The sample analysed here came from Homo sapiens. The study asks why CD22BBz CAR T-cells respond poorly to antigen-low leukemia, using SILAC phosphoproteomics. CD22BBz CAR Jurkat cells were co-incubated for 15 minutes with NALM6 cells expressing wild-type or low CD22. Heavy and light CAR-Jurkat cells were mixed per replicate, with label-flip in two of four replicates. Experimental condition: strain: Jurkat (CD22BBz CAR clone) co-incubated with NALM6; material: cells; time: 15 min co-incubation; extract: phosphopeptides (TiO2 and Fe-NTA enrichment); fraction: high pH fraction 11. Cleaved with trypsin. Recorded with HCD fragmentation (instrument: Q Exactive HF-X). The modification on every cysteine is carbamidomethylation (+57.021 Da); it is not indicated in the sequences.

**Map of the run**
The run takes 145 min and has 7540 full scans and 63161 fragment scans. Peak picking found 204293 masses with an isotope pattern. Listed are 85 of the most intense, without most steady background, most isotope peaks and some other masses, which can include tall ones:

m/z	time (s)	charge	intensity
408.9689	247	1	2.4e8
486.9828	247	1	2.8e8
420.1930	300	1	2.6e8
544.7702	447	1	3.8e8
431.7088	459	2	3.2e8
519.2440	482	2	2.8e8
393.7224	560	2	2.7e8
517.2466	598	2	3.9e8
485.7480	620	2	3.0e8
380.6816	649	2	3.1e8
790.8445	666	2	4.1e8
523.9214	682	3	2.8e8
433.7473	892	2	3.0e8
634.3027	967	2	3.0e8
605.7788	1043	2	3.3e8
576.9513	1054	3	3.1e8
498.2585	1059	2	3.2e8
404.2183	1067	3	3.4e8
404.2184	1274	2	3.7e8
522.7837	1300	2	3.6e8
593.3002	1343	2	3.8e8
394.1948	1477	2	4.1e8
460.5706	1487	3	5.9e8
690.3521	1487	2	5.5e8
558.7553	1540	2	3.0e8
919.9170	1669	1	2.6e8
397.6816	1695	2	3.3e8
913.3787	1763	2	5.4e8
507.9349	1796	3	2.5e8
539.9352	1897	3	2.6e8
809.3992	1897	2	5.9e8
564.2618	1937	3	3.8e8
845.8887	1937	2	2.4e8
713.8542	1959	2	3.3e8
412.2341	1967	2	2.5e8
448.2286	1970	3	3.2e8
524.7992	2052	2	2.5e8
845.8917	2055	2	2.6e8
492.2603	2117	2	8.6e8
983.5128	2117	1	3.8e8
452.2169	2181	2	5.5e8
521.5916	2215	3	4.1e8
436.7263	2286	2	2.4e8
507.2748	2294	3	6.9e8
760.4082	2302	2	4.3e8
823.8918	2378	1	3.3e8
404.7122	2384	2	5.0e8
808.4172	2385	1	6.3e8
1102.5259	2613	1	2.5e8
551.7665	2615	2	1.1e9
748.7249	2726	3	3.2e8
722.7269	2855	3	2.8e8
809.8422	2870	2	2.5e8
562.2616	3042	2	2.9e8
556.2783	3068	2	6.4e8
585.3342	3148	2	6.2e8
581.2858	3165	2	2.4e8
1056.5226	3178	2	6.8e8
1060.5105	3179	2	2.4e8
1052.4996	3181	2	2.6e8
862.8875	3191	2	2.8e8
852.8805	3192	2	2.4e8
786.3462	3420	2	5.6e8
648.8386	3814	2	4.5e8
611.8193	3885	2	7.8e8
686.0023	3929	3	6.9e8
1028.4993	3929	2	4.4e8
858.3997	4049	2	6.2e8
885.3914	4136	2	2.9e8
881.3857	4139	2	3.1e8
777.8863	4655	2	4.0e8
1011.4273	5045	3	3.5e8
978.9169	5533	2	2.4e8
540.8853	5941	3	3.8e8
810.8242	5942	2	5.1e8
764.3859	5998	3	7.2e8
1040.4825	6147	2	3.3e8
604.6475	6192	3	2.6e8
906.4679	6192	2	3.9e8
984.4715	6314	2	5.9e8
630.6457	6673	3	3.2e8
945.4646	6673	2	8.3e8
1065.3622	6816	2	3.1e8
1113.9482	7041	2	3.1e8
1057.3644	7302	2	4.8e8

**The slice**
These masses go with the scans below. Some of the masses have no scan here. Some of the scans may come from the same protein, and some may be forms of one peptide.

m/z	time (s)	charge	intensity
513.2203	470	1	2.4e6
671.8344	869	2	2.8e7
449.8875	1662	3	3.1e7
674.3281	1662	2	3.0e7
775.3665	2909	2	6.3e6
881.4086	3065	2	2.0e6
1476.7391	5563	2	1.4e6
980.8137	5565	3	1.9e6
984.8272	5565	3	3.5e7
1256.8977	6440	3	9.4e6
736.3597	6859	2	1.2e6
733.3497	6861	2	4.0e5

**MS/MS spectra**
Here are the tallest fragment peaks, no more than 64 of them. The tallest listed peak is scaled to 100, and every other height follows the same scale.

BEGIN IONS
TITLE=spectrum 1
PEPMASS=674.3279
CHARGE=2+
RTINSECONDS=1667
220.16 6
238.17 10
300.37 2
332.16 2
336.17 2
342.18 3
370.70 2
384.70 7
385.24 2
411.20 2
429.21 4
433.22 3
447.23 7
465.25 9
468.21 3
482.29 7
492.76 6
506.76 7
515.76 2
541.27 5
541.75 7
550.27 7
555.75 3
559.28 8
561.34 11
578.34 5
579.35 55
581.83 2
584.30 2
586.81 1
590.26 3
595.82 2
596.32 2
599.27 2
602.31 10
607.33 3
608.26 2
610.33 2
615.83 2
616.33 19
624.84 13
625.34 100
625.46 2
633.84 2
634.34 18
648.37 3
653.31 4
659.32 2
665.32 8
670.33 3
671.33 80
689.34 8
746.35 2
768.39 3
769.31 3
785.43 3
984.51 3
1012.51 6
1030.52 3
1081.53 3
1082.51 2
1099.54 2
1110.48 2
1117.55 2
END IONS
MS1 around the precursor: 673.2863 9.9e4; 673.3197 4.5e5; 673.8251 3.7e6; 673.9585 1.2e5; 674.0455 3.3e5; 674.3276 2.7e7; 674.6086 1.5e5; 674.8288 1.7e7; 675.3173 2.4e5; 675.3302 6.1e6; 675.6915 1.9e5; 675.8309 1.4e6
Fragment ions:
y2-H2O 220.16
y2 238.17
internal PFS 332.16
b6-H3PO4++ 336.17
internal PPF 342.18
b7-H3PO4++ 384.70
y3 385.24
internal PPFS 429.21
b8-H3PO4++ 433.22
b4 465.25
y4 482.29
b9-H3PO4++ 506.76
b10-H3PO4++ 550.27
b9++ 555.75
y5-H2O 561.34
y5 579.35
y10-H3PO4++ 581.83
b5-H2O 584.30
b10-H2O++ 590.26
b10++ 599.27
b5 602.31
precursor-H3PO4++ 625.34
y6-H3PO4 648.37
precursor-H2O++ 665.32
b6-H3PO4 671.33
y6 746.35
b7-H3PO4 768.39
b6 769.31
y7-H3PO4 785.43
b9-H3PO4 1012.51
b10-H3PO4 1099.54
b9 1110.48
Best candidate: SSQR(+6.02)HS(+79.97)PPFSK(+4.03) (0.99)
From: B-cell linker protein (BLNK, Q8WV28)

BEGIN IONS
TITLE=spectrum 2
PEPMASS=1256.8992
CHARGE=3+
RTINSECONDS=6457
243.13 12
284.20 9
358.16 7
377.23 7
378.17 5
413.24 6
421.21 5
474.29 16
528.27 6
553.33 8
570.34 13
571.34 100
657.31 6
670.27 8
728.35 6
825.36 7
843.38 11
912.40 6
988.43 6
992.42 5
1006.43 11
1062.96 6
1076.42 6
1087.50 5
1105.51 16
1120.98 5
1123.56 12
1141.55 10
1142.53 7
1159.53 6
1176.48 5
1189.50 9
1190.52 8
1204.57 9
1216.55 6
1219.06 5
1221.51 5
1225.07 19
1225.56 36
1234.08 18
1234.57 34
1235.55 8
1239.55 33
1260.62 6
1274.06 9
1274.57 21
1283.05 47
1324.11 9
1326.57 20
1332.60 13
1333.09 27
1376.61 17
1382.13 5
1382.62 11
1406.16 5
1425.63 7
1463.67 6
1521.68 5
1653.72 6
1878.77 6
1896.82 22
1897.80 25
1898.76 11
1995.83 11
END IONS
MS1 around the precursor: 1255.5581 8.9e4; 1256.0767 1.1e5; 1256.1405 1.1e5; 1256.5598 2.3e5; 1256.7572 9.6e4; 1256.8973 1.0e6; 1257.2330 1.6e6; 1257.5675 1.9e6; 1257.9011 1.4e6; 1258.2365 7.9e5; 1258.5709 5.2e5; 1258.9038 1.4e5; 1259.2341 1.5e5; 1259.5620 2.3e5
Fragment ions:
internal LE 243.13
b3 284.20
internal LED 358.16
y3 377.23
internal DYV 378.17
b4 413.24
internal PPPE 421.21
y4 474.29
b5 528.27
y5-H2O 553.33
y5 571.34
b6 657.31
internal PVEDND 670.27
b7 728.35
b8 843.38
y8 912.40
b9-H2O 988.43
b9 1006.43
y18++ 1062.96
b10-H2O 1087.50
b10 1105.51
y20-NH3++ 1176.48
b11 1204.57
y22-H3PO4++ 1234.08
y11 1239.55
y22-H2O++ 1274.06
y22-H2O++ 13C 1274.57
y22++ 1283.05
y23++ 1332.60
y23++ 13C 1333.09
y12 1376.61
y24++ 1382.13
y24++ 13C 1382.62
y25++ 1463.67
Best candidate: GLLEDEADYVVPVEDNDENYIHPTESSS(+79.97)PPPEK(+4.03) (0.50); GLLEDEADYVVPVEDNDENYIHPTES(+79.97)SSPPPEK(+4.03) (0.30); GLLEDEADYVVPVEDNDENYIHPTESS(+79.97)SPPPEK(+4.03) (0.15)
From: B-cell linker protein (BLNK, Q8WV28)

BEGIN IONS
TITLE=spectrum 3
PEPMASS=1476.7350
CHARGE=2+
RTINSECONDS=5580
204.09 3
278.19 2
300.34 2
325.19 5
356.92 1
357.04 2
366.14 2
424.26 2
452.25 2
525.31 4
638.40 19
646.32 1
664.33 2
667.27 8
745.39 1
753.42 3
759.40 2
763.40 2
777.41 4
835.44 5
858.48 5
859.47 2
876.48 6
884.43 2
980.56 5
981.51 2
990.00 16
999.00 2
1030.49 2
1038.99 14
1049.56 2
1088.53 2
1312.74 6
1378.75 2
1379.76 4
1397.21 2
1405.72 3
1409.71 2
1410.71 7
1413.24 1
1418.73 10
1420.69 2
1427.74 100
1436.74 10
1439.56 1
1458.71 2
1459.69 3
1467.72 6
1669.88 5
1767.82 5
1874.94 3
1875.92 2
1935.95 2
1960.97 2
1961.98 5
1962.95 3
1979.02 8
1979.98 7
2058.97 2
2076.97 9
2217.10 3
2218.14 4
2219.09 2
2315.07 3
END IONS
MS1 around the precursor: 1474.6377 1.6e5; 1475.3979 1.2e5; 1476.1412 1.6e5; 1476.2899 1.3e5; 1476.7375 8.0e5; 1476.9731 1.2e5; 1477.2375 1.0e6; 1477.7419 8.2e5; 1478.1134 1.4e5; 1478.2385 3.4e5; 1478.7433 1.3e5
Fragment ions:
y3 325.19
y4 424.26
y5 525.31
y6 638.40
b6-H2O 646.32
b6 664.33
internal PPDNQD 667.27
y7 753.42
b7-H2O 759.40
b7 777.41
y15-H3PO4++ 835.44
b8-H2O 858.48
b8-NH3 859.47
b8 876.48
y15++ 884.43
y9 980.56
y18-H3PO4++ 990.00
y18-NH3++ 1030.49
y18++ 1038.99
y10-H3PO4 1049.56
y19++ 1088.53
y12-H3PO4 1312.74
b13-H2O 1409.71
y12 1410.71
precursor-H2O++ 1467.72
y15-H3PO4 1669.88
b17-H3PO4 1874.94
y18-H3PO4 1979.02
y18-H2O 2058.97
y18 2076.97
b20-H3PO4 2217.10
b20 2315.07
Best candidate: YLTASQLVPPDNQDTR(+6.02)S(+79.97)NLDITVGSR(+6.02) (0.90); YLTASQLVPPDNQDT(+79.97)R(+6.02)SNLDITVGSR(+6.02) (0.05)
From: Phosphatidylinositol 4-kinase alpha (PI4KA, P42356)

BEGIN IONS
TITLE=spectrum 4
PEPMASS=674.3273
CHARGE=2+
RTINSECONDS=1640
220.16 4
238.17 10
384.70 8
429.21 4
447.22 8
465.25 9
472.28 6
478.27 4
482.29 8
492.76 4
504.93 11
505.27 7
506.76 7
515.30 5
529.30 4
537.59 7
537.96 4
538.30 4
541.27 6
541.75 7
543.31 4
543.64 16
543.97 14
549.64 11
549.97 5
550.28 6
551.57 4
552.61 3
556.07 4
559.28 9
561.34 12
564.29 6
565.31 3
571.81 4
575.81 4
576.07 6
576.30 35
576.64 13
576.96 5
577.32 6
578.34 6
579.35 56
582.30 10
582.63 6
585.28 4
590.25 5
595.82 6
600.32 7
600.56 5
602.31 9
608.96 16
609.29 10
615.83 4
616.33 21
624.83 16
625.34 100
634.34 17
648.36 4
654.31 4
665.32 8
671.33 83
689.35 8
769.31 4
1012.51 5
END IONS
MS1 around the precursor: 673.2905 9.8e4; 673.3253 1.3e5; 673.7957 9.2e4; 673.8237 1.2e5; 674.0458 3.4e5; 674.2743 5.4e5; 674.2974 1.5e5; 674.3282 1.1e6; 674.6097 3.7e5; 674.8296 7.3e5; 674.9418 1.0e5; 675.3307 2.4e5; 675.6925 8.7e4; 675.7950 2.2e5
The same precursor as scan 1 and at about the same time. Shared peaks include that scan's b4, b5, b6, y2, y4 and y5.
Fragment ions:
y2-H2O 220.16
y2 238.17
b7-H3PO4++ 384.70
internal PPFS 429.21
b4 465.25
y4 482.29
b9-H3PO4++ 506.76
b10-H3PO4++ 550.28
y5-H2O 561.34
y5 579.35
b5-NH3 585.28
b5 602.31
precursor-H3PO4++ 625.34
y6-H3PO4 648.36
precursor-H2O++ 665.32
b6-H3PO4 671.33
b6 769.31
b9-H3PO4 1012.51
Best candidate: SSQR(+6.02)HS(+79.97)PPFSK(+4.03) (0.99)
From: B-cell linker protein (BLNK, Q8WV28)

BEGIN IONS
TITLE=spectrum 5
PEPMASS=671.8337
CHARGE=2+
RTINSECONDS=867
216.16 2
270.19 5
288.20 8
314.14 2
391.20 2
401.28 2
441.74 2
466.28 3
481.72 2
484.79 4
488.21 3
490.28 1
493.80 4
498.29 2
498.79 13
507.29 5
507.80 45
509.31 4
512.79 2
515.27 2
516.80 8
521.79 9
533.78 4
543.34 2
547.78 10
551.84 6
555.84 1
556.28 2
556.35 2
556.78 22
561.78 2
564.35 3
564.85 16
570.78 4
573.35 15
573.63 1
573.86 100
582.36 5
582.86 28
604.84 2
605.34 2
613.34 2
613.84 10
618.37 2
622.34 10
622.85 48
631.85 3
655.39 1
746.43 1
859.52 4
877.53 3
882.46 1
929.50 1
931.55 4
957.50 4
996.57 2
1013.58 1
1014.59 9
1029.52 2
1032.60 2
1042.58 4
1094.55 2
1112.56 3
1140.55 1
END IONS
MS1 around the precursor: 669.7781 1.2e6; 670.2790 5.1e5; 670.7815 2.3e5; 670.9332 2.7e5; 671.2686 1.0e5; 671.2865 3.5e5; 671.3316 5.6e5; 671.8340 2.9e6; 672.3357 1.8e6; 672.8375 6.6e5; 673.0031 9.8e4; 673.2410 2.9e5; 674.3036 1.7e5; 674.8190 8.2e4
Fragment ions:
b2-H3PO4 216.16
y2-H2O 270.19
y2 288.20
b2 314.14
y3 401.28
y8-H3PO4++ 466.28
y8++ 515.27
b9-H3PO4++ 547.78
y9-H3PO4++ 556.78
precursor-H3PO4++ 622.85
y6-H3PO4 655.39
y8-H3PO4 931.55
b8-H3PO4 957.50
y8 1029.52
b9-H3PO4 1094.55
y9-H3PO4 1112.56
Best candidate: K(+4.03)T(+79.97)NR(+6.02)GS(+79.97)QLHK(+4.03) (0.99)
From: Phosphatidylinositol 4-kinase alpha (PI4KA, P42356)

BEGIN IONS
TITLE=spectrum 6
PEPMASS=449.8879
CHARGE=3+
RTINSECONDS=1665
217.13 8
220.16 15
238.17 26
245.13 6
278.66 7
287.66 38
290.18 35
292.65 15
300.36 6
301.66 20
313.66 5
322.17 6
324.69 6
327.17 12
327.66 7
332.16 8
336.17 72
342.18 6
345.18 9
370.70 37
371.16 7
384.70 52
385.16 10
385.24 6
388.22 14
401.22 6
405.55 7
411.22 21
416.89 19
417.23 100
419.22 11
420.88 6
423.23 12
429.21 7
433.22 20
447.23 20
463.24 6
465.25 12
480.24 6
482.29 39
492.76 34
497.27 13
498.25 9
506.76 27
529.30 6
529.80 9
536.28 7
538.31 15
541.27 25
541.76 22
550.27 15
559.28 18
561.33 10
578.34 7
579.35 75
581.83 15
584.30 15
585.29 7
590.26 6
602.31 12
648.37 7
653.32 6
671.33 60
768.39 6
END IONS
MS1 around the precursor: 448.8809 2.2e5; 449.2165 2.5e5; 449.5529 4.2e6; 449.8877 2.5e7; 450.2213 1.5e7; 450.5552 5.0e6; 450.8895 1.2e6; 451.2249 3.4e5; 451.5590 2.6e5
The same neutral mass as scan 1, at another charge and at about the same time. Recurring here: that scan's b4, b5, y2, y3, y4 and y5.
Fragment ions:
internal PF-CO 217.13
y2-H2O 220.16
y2 238.17
internal PF 245.13
y5++ 290.18
b5-H2O++ 292.65
b5++ 301.66
y6-H3PO4++ 324.69
internal PFS 332.16
b6-H3PO4++ 336.17
internal PPF 342.18
b7-H3PO4++ 384.70
b6++ 385.16
y3 385.24
precursor-H3PO4+++ 417.23
y10+++ 420.88
internal PPFS 429.21
b8-H3PO4++ 433.22
b4 465.25
y4 482.29
b9-H3PO4++ 506.76
y9-H3PO4++ 538.31
b10-H3PO4++ 550.27
y5-H2O 561.33
y5 579.35
y10-H3PO4++ 581.83
b5-H2O 584.30
b10-H2O++ 590.26
b5 602.31
y6-H3PO4 648.37
b6-H3PO4 671.33
b7-H3PO4 768.39
Best candidate: SSQR(+6.02)HS(+79.97)PPFSK(+4.03) (0.99)
From: B-cell linker protein (BLNK, Q8WV28)

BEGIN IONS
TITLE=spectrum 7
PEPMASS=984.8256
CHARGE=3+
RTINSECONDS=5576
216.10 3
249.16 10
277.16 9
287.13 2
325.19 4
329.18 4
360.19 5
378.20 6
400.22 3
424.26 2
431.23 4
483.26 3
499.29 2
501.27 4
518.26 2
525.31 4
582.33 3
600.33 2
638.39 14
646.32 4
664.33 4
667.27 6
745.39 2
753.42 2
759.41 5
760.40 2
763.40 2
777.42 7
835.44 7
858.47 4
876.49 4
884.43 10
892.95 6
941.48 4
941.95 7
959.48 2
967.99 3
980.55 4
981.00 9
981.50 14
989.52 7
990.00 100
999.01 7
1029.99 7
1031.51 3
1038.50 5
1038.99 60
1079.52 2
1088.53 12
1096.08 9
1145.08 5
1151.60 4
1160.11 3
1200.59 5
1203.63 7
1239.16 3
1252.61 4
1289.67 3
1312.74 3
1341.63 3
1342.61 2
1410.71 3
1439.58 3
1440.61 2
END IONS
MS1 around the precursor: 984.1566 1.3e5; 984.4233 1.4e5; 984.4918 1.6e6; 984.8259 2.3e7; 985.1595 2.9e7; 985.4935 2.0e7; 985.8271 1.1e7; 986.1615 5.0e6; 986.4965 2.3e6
Same neutral mass as scan 3, in a different charge state and at about the same time. Shared peaks include that scan's y5, y6, y7, y9, y12, y15++, y18++ and y19++.
Fragment ions:
internal SQ 216.10
a2 249.16
b2 277.16
internal ASQ 287.13
y3 325.19
internal SQL 329.18
b3-H2O 360.19
b3 378.20
internal ASQL 400.22
y4 424.26
b4-H2O 431.23
b5-H2O 518.26
y5 525.31
y6 638.39
b6-H2O 646.32
b6 664.33
internal PPDNQD 667.27
y7 753.42
b7-H2O 759.41
b7 777.42
y15-H3PO4++ 835.44
b8-H2O 858.47
b8 876.49
y15++ 884.43
y16-H3PO4++ 892.95
y17-H3PO4++ 941.48
y16++ 941.95
y9 980.55
y18-H3PO4++ 990.00
y18-H2O++ 1029.99
y18++ 1038.99
y19-H2O++ 1079.52
y19++ 1088.53
y20-H3PO4++ 1096.08
y20++ 1145.08
y21-H3PO4++ 1160.11
y21-NH3++ 1200.59
y22-H3PO4++ 1203.63
y22++ 1252.61
y24-H3PO4++ 1289.67
y12-H3PO4 1312.74
y12 1410.71
Best candidate: YLTASQLVPPDNQDTR(+6.02)S(+79.97)NLDITVGSR(+6.02) (0.70); YLTASQLVPPDNQDT(+79.97)R(+6.02)SNLDITVGSR(+6.02) (0.25)
From: Phosphatidylinositol 4-kinase alpha (PI4KA, P42356)

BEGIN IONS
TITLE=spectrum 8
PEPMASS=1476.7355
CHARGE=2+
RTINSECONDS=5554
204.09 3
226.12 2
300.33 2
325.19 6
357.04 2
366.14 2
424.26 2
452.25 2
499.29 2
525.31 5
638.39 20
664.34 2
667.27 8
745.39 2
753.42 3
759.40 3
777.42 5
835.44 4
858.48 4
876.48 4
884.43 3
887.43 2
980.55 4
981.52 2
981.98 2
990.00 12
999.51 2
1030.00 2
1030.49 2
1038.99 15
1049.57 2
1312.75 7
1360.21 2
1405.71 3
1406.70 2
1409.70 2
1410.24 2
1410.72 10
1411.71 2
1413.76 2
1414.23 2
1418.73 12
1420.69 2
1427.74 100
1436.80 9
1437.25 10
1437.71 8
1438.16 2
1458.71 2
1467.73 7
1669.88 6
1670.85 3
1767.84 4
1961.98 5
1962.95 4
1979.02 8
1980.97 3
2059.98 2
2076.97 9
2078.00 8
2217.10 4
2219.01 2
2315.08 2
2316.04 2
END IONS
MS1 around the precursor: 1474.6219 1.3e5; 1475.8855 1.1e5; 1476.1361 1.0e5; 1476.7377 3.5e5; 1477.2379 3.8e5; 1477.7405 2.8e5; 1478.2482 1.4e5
Same precursor as scan 3 and at about the same time. Shared peaks include scan 3's y5, y6, y7, y9, y12, y15++, y18 and y18++.
Fragment ions:
y3 325.19
y4 424.26
y5 525.31
y6 638.39
b6 664.34
internal PPDNQD 667.27
y7 753.42
b7-H2O 759.40
b7 777.42
y15-H3PO4++ 835.44
b8-H2O 858.48
b8 876.48
y15++ 884.43
y9 980.55
y18-H3PO4++ 990.00
y18-H2O++ 1030.00
y18-NH3++ 1030.49
y18++ 1038.99
y10-H3PO4 1049.57
y12-H3PO4 1312.75
b13-H2O 1409.70
y12 1410.72
b13 1427.74
precursor-H2O++ 1467.73
y15-H3PO4 1669.88
y15 1767.84
y18-H3PO4 1979.02
y18-NH3 2059.98
y18 2076.97
b20-H3PO4 2217.10
b20 2315.08
Best candidate: YLTASQLVPPDNQDTR(+6.02)S(+79.97)NLDITVGSR(+6.02) (0.90); YLTASQLVPPDNQDT(+79.97)R(+6.02)SNLDITVGSR(+6.02) (0.10)
From: Phosphatidylinositol 4-kinase alpha (PI4KA, P42356)

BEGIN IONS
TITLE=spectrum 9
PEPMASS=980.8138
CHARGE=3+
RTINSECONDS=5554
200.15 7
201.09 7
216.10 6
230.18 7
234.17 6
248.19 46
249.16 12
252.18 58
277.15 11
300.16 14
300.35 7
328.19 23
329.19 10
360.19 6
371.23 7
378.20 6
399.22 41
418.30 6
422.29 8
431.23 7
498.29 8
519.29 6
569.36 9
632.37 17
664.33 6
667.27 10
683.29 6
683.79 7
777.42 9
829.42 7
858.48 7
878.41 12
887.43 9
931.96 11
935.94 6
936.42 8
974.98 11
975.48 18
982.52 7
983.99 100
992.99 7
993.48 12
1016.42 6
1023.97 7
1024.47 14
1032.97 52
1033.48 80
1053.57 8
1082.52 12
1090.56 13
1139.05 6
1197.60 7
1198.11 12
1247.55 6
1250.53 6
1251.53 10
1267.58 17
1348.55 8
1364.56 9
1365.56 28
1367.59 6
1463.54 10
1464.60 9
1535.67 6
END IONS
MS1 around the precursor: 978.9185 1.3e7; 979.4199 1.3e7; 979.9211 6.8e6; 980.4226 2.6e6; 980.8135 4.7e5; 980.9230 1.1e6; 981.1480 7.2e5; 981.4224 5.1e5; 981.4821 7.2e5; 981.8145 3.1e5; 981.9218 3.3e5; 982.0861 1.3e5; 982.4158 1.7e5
Relative to scan 3, the neutral mass is about 12.04 Da lighter. Recurring here: that scan's b6 and b7. Shifted by that mass, divided by the ion's charge: that scan's y15++ to 878.41, y18++ to 1032.97, y19++ to 1082.52.
Fragment ions:
a2 249.16
b2 277.15
b3-H2O 360.19
internal ITVG 371.23
b3 378.20
b4-H2O 431.23
y5 519.29
y6 632.37
b6 664.33
internal PPDNQD 667.27
b7 777.42
y15-H3PO4++ 829.42
b8-H2O 858.48
y15++ 878.41
y18-H3PO4++ 983.99
y18-H2O++ 1023.97
y18-H2O++ 13C 1024.47
y18++ 1032.97
y18++ 13C 1033.48
b10-NH3 1053.57
y19++ 1082.52
y20++ 1139.05
y22-H3PO4++ 1197.60
y22-H3PO4++ 13C 1198.11
Best candidate: YLTASQLVPPDNQDTRS(+79.97)NLDITVGSR (0.65); YLTASQLVPPDNQDT(+79.97)RSNLDITVGSR (0.20)
From: Phosphatidylinositol 4-kinase alpha (PI4KA, P42356)

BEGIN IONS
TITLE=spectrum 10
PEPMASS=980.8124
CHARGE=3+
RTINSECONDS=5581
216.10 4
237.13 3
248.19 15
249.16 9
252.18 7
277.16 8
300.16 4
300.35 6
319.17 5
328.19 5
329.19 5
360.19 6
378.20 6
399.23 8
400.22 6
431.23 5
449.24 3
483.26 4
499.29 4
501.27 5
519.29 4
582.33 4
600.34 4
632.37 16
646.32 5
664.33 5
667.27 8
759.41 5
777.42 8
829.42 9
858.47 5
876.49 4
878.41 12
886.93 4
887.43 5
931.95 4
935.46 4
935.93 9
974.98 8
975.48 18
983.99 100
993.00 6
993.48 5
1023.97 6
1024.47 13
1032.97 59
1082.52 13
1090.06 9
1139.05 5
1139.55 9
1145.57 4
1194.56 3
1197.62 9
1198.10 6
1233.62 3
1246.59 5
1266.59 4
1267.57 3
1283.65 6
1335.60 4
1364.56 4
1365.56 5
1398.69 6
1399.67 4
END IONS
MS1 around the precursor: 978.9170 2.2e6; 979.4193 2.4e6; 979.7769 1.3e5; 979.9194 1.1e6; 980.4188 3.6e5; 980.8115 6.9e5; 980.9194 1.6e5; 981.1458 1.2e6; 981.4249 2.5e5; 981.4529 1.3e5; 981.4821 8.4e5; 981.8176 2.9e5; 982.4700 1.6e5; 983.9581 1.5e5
Relative to scan 3, this peptide measures about 12.04 Da lighter. Recurring here: that scan's b6, b7 and b8. Shifted by that mass, divided by the ion's charge: scan 3's y12 to 1398.69, y15++ to 878.41, y18++ to 1032.97, y19++ to 1082.52.
Fragment ions:
internal SQ 216.10
a2 249.16
b2 277.16
y3 319.17
b3-H2O 360.19
b3 378.20
internal ASQL 400.22
b4-H2O 431.23
b4 449.24
y5 519.29
y11-H3PO4++ 600.34
y6 632.37
b6-H2O 646.32
b6 664.33
internal PPDNQD 667.27
b7-H2O 759.41
b7 777.42
y15-H3PO4++ 829.42
b8-H2O 858.47
b8 876.49
y15++ 878.41
y16-H3PO4++ 886.93
y16-H3PO4++ 13C 887.43
y17-H3PO4++ 935.46
y16++ 935.93
y18-H3PO4++ 983.99
y18-H2O++ 1023.97
y18-NH3++ 1024.47
y18++ 1032.97
y19++ 1082.52
y20-H3PO4++ 1090.06
y20++ 1139.05
y20++ 13C 1139.55
y21-NH3++ 1194.56
y22-H3PO4++ 1197.62
y22++ 1246.59
y24-H3PO4++ 1283.65
y12 1398.69
Best candidate: YLTASQLVPPDNQDTRS(+79.97)NLDITVGSR (0.85); YLTASQLVPPDNQDT(+79.97)RSNLDITVGSR (0.10)
From: Phosphatidylinositol 4-kinase alpha (PI4KA, P42356)

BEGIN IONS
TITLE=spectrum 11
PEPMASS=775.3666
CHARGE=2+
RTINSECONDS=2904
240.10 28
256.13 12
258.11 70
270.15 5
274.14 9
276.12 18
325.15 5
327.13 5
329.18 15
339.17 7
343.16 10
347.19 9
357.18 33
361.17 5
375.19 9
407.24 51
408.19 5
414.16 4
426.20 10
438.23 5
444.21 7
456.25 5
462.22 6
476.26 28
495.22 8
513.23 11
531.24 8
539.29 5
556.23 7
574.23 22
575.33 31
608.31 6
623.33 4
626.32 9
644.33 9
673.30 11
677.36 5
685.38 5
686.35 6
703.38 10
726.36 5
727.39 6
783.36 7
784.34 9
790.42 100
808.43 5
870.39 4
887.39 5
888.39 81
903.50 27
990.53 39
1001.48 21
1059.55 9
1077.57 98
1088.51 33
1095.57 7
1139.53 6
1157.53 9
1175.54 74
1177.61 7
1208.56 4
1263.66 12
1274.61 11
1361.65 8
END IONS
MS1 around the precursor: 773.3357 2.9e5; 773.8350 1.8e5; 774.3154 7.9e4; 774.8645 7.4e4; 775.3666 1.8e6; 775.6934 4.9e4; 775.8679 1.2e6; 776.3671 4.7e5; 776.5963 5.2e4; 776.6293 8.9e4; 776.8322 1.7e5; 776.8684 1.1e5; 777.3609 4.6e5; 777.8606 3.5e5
Fragment ions:
internal SSV-H2O 256.13
b3-H2O 258.11
internal SSV 274.14
b3 276.12
internal ISQ 329.18
a4 347.19
b4-H2O 357.18
internal SSVS 361.17
b4 375.19
y3 407.24
b5-H2O 444.21
b5 462.22
y4-H3PO4 476.26
b6-H2O 531.24
y10-H3PO4++ 539.29
y4-H2O 556.23
y4 574.23
y5-H3PO4 575.33
b7-H2O 644.33
y5 673.30
y6-H3PO4 703.38
y6-H2O 783.36
y6-NH3 784.34
y7-H3PO4 790.42
y7 888.39
y8-H3PO4 903.50
y9-H3PO4 990.53
y8 1001.48
y10-H3PO4 1077.57
y9 1088.51
y10-H2O 1157.53
y10 1175.54
y12-H3PO4 1263.66
y11 1274.61
y12 1361.65
Best candidate: TSSVSSISQVS(+79.97)PER(+6.02) (0.99)
From: Phosphatidylinositol 4-kinase alpha (PI4KA, P42356)

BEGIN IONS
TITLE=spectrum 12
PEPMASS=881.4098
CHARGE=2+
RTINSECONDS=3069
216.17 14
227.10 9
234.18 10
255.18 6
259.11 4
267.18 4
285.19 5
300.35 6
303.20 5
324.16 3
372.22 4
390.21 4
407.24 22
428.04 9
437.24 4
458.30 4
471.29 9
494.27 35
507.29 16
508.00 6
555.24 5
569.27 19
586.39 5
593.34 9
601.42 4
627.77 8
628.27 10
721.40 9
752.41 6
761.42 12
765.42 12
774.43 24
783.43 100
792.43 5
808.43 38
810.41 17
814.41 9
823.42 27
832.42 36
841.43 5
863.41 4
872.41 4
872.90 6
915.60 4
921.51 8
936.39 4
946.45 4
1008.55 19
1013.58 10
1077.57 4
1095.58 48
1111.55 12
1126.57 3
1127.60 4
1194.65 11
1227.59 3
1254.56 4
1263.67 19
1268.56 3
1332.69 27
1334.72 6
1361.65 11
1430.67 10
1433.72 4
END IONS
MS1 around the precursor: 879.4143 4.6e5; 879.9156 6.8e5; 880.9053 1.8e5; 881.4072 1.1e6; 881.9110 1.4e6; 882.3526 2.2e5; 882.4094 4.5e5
Fragment ions:
b2-H2O 216.17
internal PE 227.10
b2 234.18
b3-H3PO4 303.20
y3-NH3 390.21
y3 407.24
y4 494.27
b5-H3PO4 569.27
y5 593.34
y6 721.40
y7 808.43
precursor-H3PO4++ 832.42
precursor-H2O++ 872.41
precursor-NH3++ 872.90
y8 921.51
y9 1008.55
y10-H2O 1077.57
y10 1095.58
y11 1194.65
y12-H3PO4 1263.67
b11 1268.56
y12 1361.65
y13-H3PO4 1430.67
Best candidate: K(+4.03)TS(+79.97)S(+79.97)VSSISQVSPER(+6.02) (0.98)
From: Phosphatidylinositol 4-kinase alpha (PI4KA, P42356)

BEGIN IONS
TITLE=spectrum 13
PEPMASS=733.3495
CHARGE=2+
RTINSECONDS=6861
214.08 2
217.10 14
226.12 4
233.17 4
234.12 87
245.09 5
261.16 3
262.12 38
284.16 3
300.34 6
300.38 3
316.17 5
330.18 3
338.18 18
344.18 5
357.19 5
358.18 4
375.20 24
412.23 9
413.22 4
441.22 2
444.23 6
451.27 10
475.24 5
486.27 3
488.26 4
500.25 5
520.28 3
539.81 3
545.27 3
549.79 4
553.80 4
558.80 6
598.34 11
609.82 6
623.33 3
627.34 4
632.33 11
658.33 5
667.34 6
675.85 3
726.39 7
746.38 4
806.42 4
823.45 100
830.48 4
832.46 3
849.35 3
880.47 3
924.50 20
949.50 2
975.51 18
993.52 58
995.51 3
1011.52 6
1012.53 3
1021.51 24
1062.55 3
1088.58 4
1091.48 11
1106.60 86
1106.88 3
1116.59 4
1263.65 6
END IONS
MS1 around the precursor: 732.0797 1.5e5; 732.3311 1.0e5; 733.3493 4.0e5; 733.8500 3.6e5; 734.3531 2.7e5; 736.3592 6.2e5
Fragment ions:
internal PQ 226.12
internal FL-CO 233.17
a2 234.12
b2-NH3 245.09
internal FL 261.16
b2 262.12
y2 338.18
b3-H2O 357.19
b3-NH3 358.18
b3 375.20
y6++ 412.23
b4-H3PO4 444.23
y3 451.27
internal PQFL 486.27
b5-H3PO4 545.27
y9-H3PO4++ 553.80
y4 598.34
y10-H3PO4++ 627.34
y5 726.39
y6-NH3 806.42
y6 823.45
y7 924.50
y8-H3PO4 993.52
y8 1091.48
y9-H3PO4 1106.60
Best candidate: NFLS(+79.97)TPQFLYR (0.99)
From: Derlin-1 (DERL1, Q9BUN8)

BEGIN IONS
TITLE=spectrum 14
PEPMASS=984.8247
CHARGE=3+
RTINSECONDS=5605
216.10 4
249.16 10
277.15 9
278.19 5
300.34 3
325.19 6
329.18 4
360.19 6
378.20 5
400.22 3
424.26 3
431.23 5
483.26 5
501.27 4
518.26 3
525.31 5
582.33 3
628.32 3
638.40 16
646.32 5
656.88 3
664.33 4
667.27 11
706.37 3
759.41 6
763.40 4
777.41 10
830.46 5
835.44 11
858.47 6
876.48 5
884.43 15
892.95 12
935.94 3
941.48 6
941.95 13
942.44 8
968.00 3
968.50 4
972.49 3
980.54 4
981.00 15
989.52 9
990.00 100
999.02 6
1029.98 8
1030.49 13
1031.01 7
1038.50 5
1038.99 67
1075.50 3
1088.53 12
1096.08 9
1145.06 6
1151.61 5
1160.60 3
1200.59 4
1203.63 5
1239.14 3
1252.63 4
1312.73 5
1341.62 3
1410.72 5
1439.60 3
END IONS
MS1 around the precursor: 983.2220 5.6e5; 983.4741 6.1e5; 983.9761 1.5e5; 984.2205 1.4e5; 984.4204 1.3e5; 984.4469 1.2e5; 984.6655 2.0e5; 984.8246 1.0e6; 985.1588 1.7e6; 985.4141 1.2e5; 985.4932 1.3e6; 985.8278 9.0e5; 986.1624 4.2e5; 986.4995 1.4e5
The same neutral mass as scan 3, in a different charge state and at about the same time. The peaks in common include scan 3's y4, y5, y6, y9, y12, y15++, y18++ and y19++.
Fragment ions:
internal SQ 216.10
a2 249.16
b2 277.15
y3 325.19
internal SQL 329.18
b3-H2O 360.19
b3 378.20
internal ASQL 400.22
y4 424.26
b4-H2O 431.23
b5-H2O 518.26
y5 525.31
y6 638.40
b6-H2O 646.32
y12-H3PO4++ 656.88
b6 664.33
internal PPDNQD 667.27
b7-H2O 759.41
b7 777.41
y15-H3PO4++ 835.44
b8-H2O 858.47
b8 876.48
y15++ 884.43
y16-H3PO4++ 892.95
y17-H3PO4++ 941.48
y16++ 941.95
y9 980.54
y18-H3PO4++ 990.00
y18-H2O++ 1029.98
y18-NH3++ 1030.49
y18++ 1038.99
y19++ 1088.53
y20-H3PO4++ 1096.08
y20++ 1145.06
y21-NH3++ 1200.59
y22-H3PO4++ 1203.63
y23-H3PO4++ 1239.14
y22++ 1252.63
y12-H3PO4 1312.73
y12 1410.72
Best candidate: YLTASQLVPPDNQDTR(+6.02)S(+79.97)NLDITVGSR(+6.02) (0.75); YLTASQLVPPDNQDT(+79.97)R(+6.02)SNLDITVGSR(+6.02) (0.25)
From: Phosphatidylinositol 4-kinase alpha (PI4KA, P42356)

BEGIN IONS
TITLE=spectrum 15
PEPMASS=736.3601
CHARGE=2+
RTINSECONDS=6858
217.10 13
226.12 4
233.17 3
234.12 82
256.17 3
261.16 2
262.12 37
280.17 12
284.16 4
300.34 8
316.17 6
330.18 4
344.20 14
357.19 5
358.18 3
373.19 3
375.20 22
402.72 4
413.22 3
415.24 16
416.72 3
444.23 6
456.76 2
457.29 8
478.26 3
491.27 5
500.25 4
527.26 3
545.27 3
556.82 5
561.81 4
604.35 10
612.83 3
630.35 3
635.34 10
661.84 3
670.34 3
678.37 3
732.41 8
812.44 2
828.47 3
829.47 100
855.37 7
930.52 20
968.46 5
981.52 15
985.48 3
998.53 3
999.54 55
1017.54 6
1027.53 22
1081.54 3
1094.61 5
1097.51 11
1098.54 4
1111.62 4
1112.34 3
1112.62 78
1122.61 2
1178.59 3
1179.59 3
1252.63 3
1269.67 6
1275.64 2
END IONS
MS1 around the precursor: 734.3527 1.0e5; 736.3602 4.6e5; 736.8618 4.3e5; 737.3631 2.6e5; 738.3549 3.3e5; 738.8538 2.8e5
Compared with scan 13, this peptide measures about 6.02 Da heavier. Recurring here: that scan's b2 and b3. Shifted by that mass: scan 13's y2 to 344.20, y3 to 457.29, y4 to 604.35, y5 to 732.41, y6 to 829.47.
Fragment ions:
internal PQ 226.12
internal FL-CO 233.17
a2 234.12
internal FL 261.16
b2 262.12
y2 344.20
b3-H2O 357.19
b3-NH3 358.18
internal PQF 373.19
b3 375.20
y6++ 415.24
b4-H3PO4 444.23
y7-H2O++ 456.76
y3 457.29
b5-H3PO4 545.27
y9-H3PO4++ 556.82
y4 604.35
y10-H3PO4++ 630.35
y5 732.41
y6-NH3 812.44
y6 829.47
y7 930.52
y8-H3PO4 999.54
y8 1097.51
y9-H3PO4 1112.62
Best candidate: NFLS(+79.97)TPQFLYR(+6.02) (0.95); NFLST(+79.97)PQFLYR(+6.02) (0.05)
From: Derlin-1 (DERL1, Q9BUN8)

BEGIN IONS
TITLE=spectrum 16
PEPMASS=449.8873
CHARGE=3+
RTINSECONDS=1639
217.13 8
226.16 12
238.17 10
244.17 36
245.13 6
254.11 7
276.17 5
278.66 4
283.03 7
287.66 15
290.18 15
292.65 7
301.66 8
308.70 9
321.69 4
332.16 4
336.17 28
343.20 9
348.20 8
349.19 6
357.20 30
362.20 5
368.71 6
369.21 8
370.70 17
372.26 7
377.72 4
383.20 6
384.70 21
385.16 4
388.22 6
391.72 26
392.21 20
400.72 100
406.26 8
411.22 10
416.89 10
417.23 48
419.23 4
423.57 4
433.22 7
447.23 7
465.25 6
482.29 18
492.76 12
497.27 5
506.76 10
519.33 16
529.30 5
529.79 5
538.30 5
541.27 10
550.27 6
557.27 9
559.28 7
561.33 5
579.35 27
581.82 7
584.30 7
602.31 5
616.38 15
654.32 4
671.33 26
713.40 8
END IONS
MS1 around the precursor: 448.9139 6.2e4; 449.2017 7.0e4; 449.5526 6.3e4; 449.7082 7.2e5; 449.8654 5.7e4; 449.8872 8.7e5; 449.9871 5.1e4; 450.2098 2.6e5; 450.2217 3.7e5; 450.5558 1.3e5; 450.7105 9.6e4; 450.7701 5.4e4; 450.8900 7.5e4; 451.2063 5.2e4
Same neutral mass as scan 4, in a different charge state and at about the same time. Shared peaks include scan 4's b4, b5, y2, y4 and y5.
Fragment ions:
y2 238.17
y5++ 290.18
b5-H2O++ 292.65
b5++ 301.66
internal PFS 332.16
b6-H3PO4++ 336.17
b7-H3PO4++ 384.70
b6++ 385.16
precursor-H3PO4+++ 417.23
b8-H3PO4++ 433.22
b4 465.25
y4 482.29
b9-H3PO4++ 506.76
y9-H3PO4++ 538.30
b10-H3PO4++ 550.27
y5-H2O 561.33
y5 579.35
y10-H3PO4++ 581.82
b5-H2O 584.30
b5 602.31
b6-H3PO4 671.33
Best candidate: SSQR(+6.02)HS(+79.97)PPFSK(+4.03) (0.99)
From: B-cell linker protein (BLNK, Q8WV28)

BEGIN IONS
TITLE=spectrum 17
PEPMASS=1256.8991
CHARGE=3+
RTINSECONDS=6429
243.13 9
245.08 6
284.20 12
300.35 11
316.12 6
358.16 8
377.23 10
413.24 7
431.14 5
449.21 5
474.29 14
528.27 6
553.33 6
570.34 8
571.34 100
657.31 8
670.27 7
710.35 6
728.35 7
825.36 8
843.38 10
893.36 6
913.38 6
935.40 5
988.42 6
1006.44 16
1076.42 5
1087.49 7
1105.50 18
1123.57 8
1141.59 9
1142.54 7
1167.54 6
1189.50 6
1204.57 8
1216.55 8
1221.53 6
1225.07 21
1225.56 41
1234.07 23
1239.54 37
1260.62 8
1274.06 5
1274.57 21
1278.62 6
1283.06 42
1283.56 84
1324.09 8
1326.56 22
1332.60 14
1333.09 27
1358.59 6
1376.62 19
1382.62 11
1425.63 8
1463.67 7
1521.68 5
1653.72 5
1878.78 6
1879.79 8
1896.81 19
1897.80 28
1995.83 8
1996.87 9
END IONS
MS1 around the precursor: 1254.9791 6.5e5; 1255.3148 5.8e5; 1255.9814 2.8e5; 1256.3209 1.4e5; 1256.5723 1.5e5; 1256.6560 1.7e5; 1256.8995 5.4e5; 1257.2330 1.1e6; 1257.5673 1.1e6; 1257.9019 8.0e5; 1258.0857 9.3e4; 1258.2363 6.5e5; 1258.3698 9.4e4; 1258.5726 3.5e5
Fragment ions:
internal LE 243.13
internal ED 245.08
b3 284.20
internal DEA 316.12
internal LED 358.16
y3 377.23
b4 413.24
internal DEAD 431.14
internal ADYV 449.21
y4 474.29
b5 528.27
y5-H2O 553.33
y5 571.34
b6 657.31
internal PVEDND 670.27
b7-H2O 710.35
b7 728.35
y7 825.36
b8 843.38
b9-H2O 988.42
b9 1006.44
b10-H2O 1087.49
b10 1105.50
y11-H3PO4 1141.59
b11 1204.57
y11-H2O 1221.53
y22-H3PO4++ 1234.07
y11 1239.54
y22-H2O++ 1274.06
y12-H3PO4 1278.62
y22++ 1283.06
y22++ 13C 1283.56
y23-NH3++ 1324.09
y23++ 1332.60
y12-H2O 1358.59
y12 1376.62
y25++ 1463.67
y16-NH3 1878.78
y16-NH3 13C 1879.79
Best candidate: GLLEDEADYVVPVEDNDENYIHPTESSS(+79.97)PPPEK(+4.03) (0.35); GLLEDEADYVVPVEDNDENYIHPTES(+79.97)SSPPPEK(+4.03) (0.35); GLLEDEADYVVPVEDNDENYIHPTESS(+79.97)SPPPEK(+4.03) (0.15)
From: B-cell linker protein (BLNK, Q8WV28)

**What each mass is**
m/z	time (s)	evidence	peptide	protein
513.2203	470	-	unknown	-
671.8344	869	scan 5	K(+4.03)T(+79.97)NR(+6.02)GS(+79.97)QLHK(+4.03)	PI4KA
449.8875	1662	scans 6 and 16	SSQR(+6.02)HS(+79.97)PPFSK(+4.03)	BLNK
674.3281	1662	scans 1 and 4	SSQR(+6.02)HS(+79.97)PPFSK(+4.03)	BLNK
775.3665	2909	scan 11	TSSVSSISQVS(+79.97)PER(+6.02)	PI4KA
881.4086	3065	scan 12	K(+4.03)TS(+79.97)S(+79.97)VSSISQVSPER(+6.02)	PI4KA
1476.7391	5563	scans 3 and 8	YLTASQLVPPDNQDTR(+6.02)S(+79.97)NLDITVGSR(+6.02) (site uncertain)	PI4KA
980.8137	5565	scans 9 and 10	YLTASQLVPPDNQDTRS(+79.97)NLDITVGSR (site uncertain)	PI4KA
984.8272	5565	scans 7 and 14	YLTASQLVPPDNQDTR(+6.02)S(+79.97)NLDITVGSR(+6.02) (site uncertain)	PI4KA
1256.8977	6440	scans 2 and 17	GLLEDEADYVVPVEDNDENYIHPTESSS(+79.97)PPPEK(+4.03) (site uncertain)	BLNK
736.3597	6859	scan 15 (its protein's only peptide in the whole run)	NFLS(+79.97)TPQFLYR(+6.02) (site uncertain)	DERL1 (rests on one peptide)
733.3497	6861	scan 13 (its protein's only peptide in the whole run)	NFLS(+79.97)TPQFLYR	DERL1 (rests on one peptide)

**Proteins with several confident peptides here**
- Scans 1, 2, 4, 6, 16 and 17: 2 peptides of B-cell linker protein (BLNK, Q8WV28). These scans cover residues 124-134 and 170-202 of its 456 residues.
- Scans 3, 5, 7, 8, 9, 10, 11, 12 and 14: 4 peptides of Phosphatidylinositol 4-kinase alpha (PI4KA, P42356). These scans cover residues 254-268, 1420-1445 and 1474-1483 of its 2102 residues.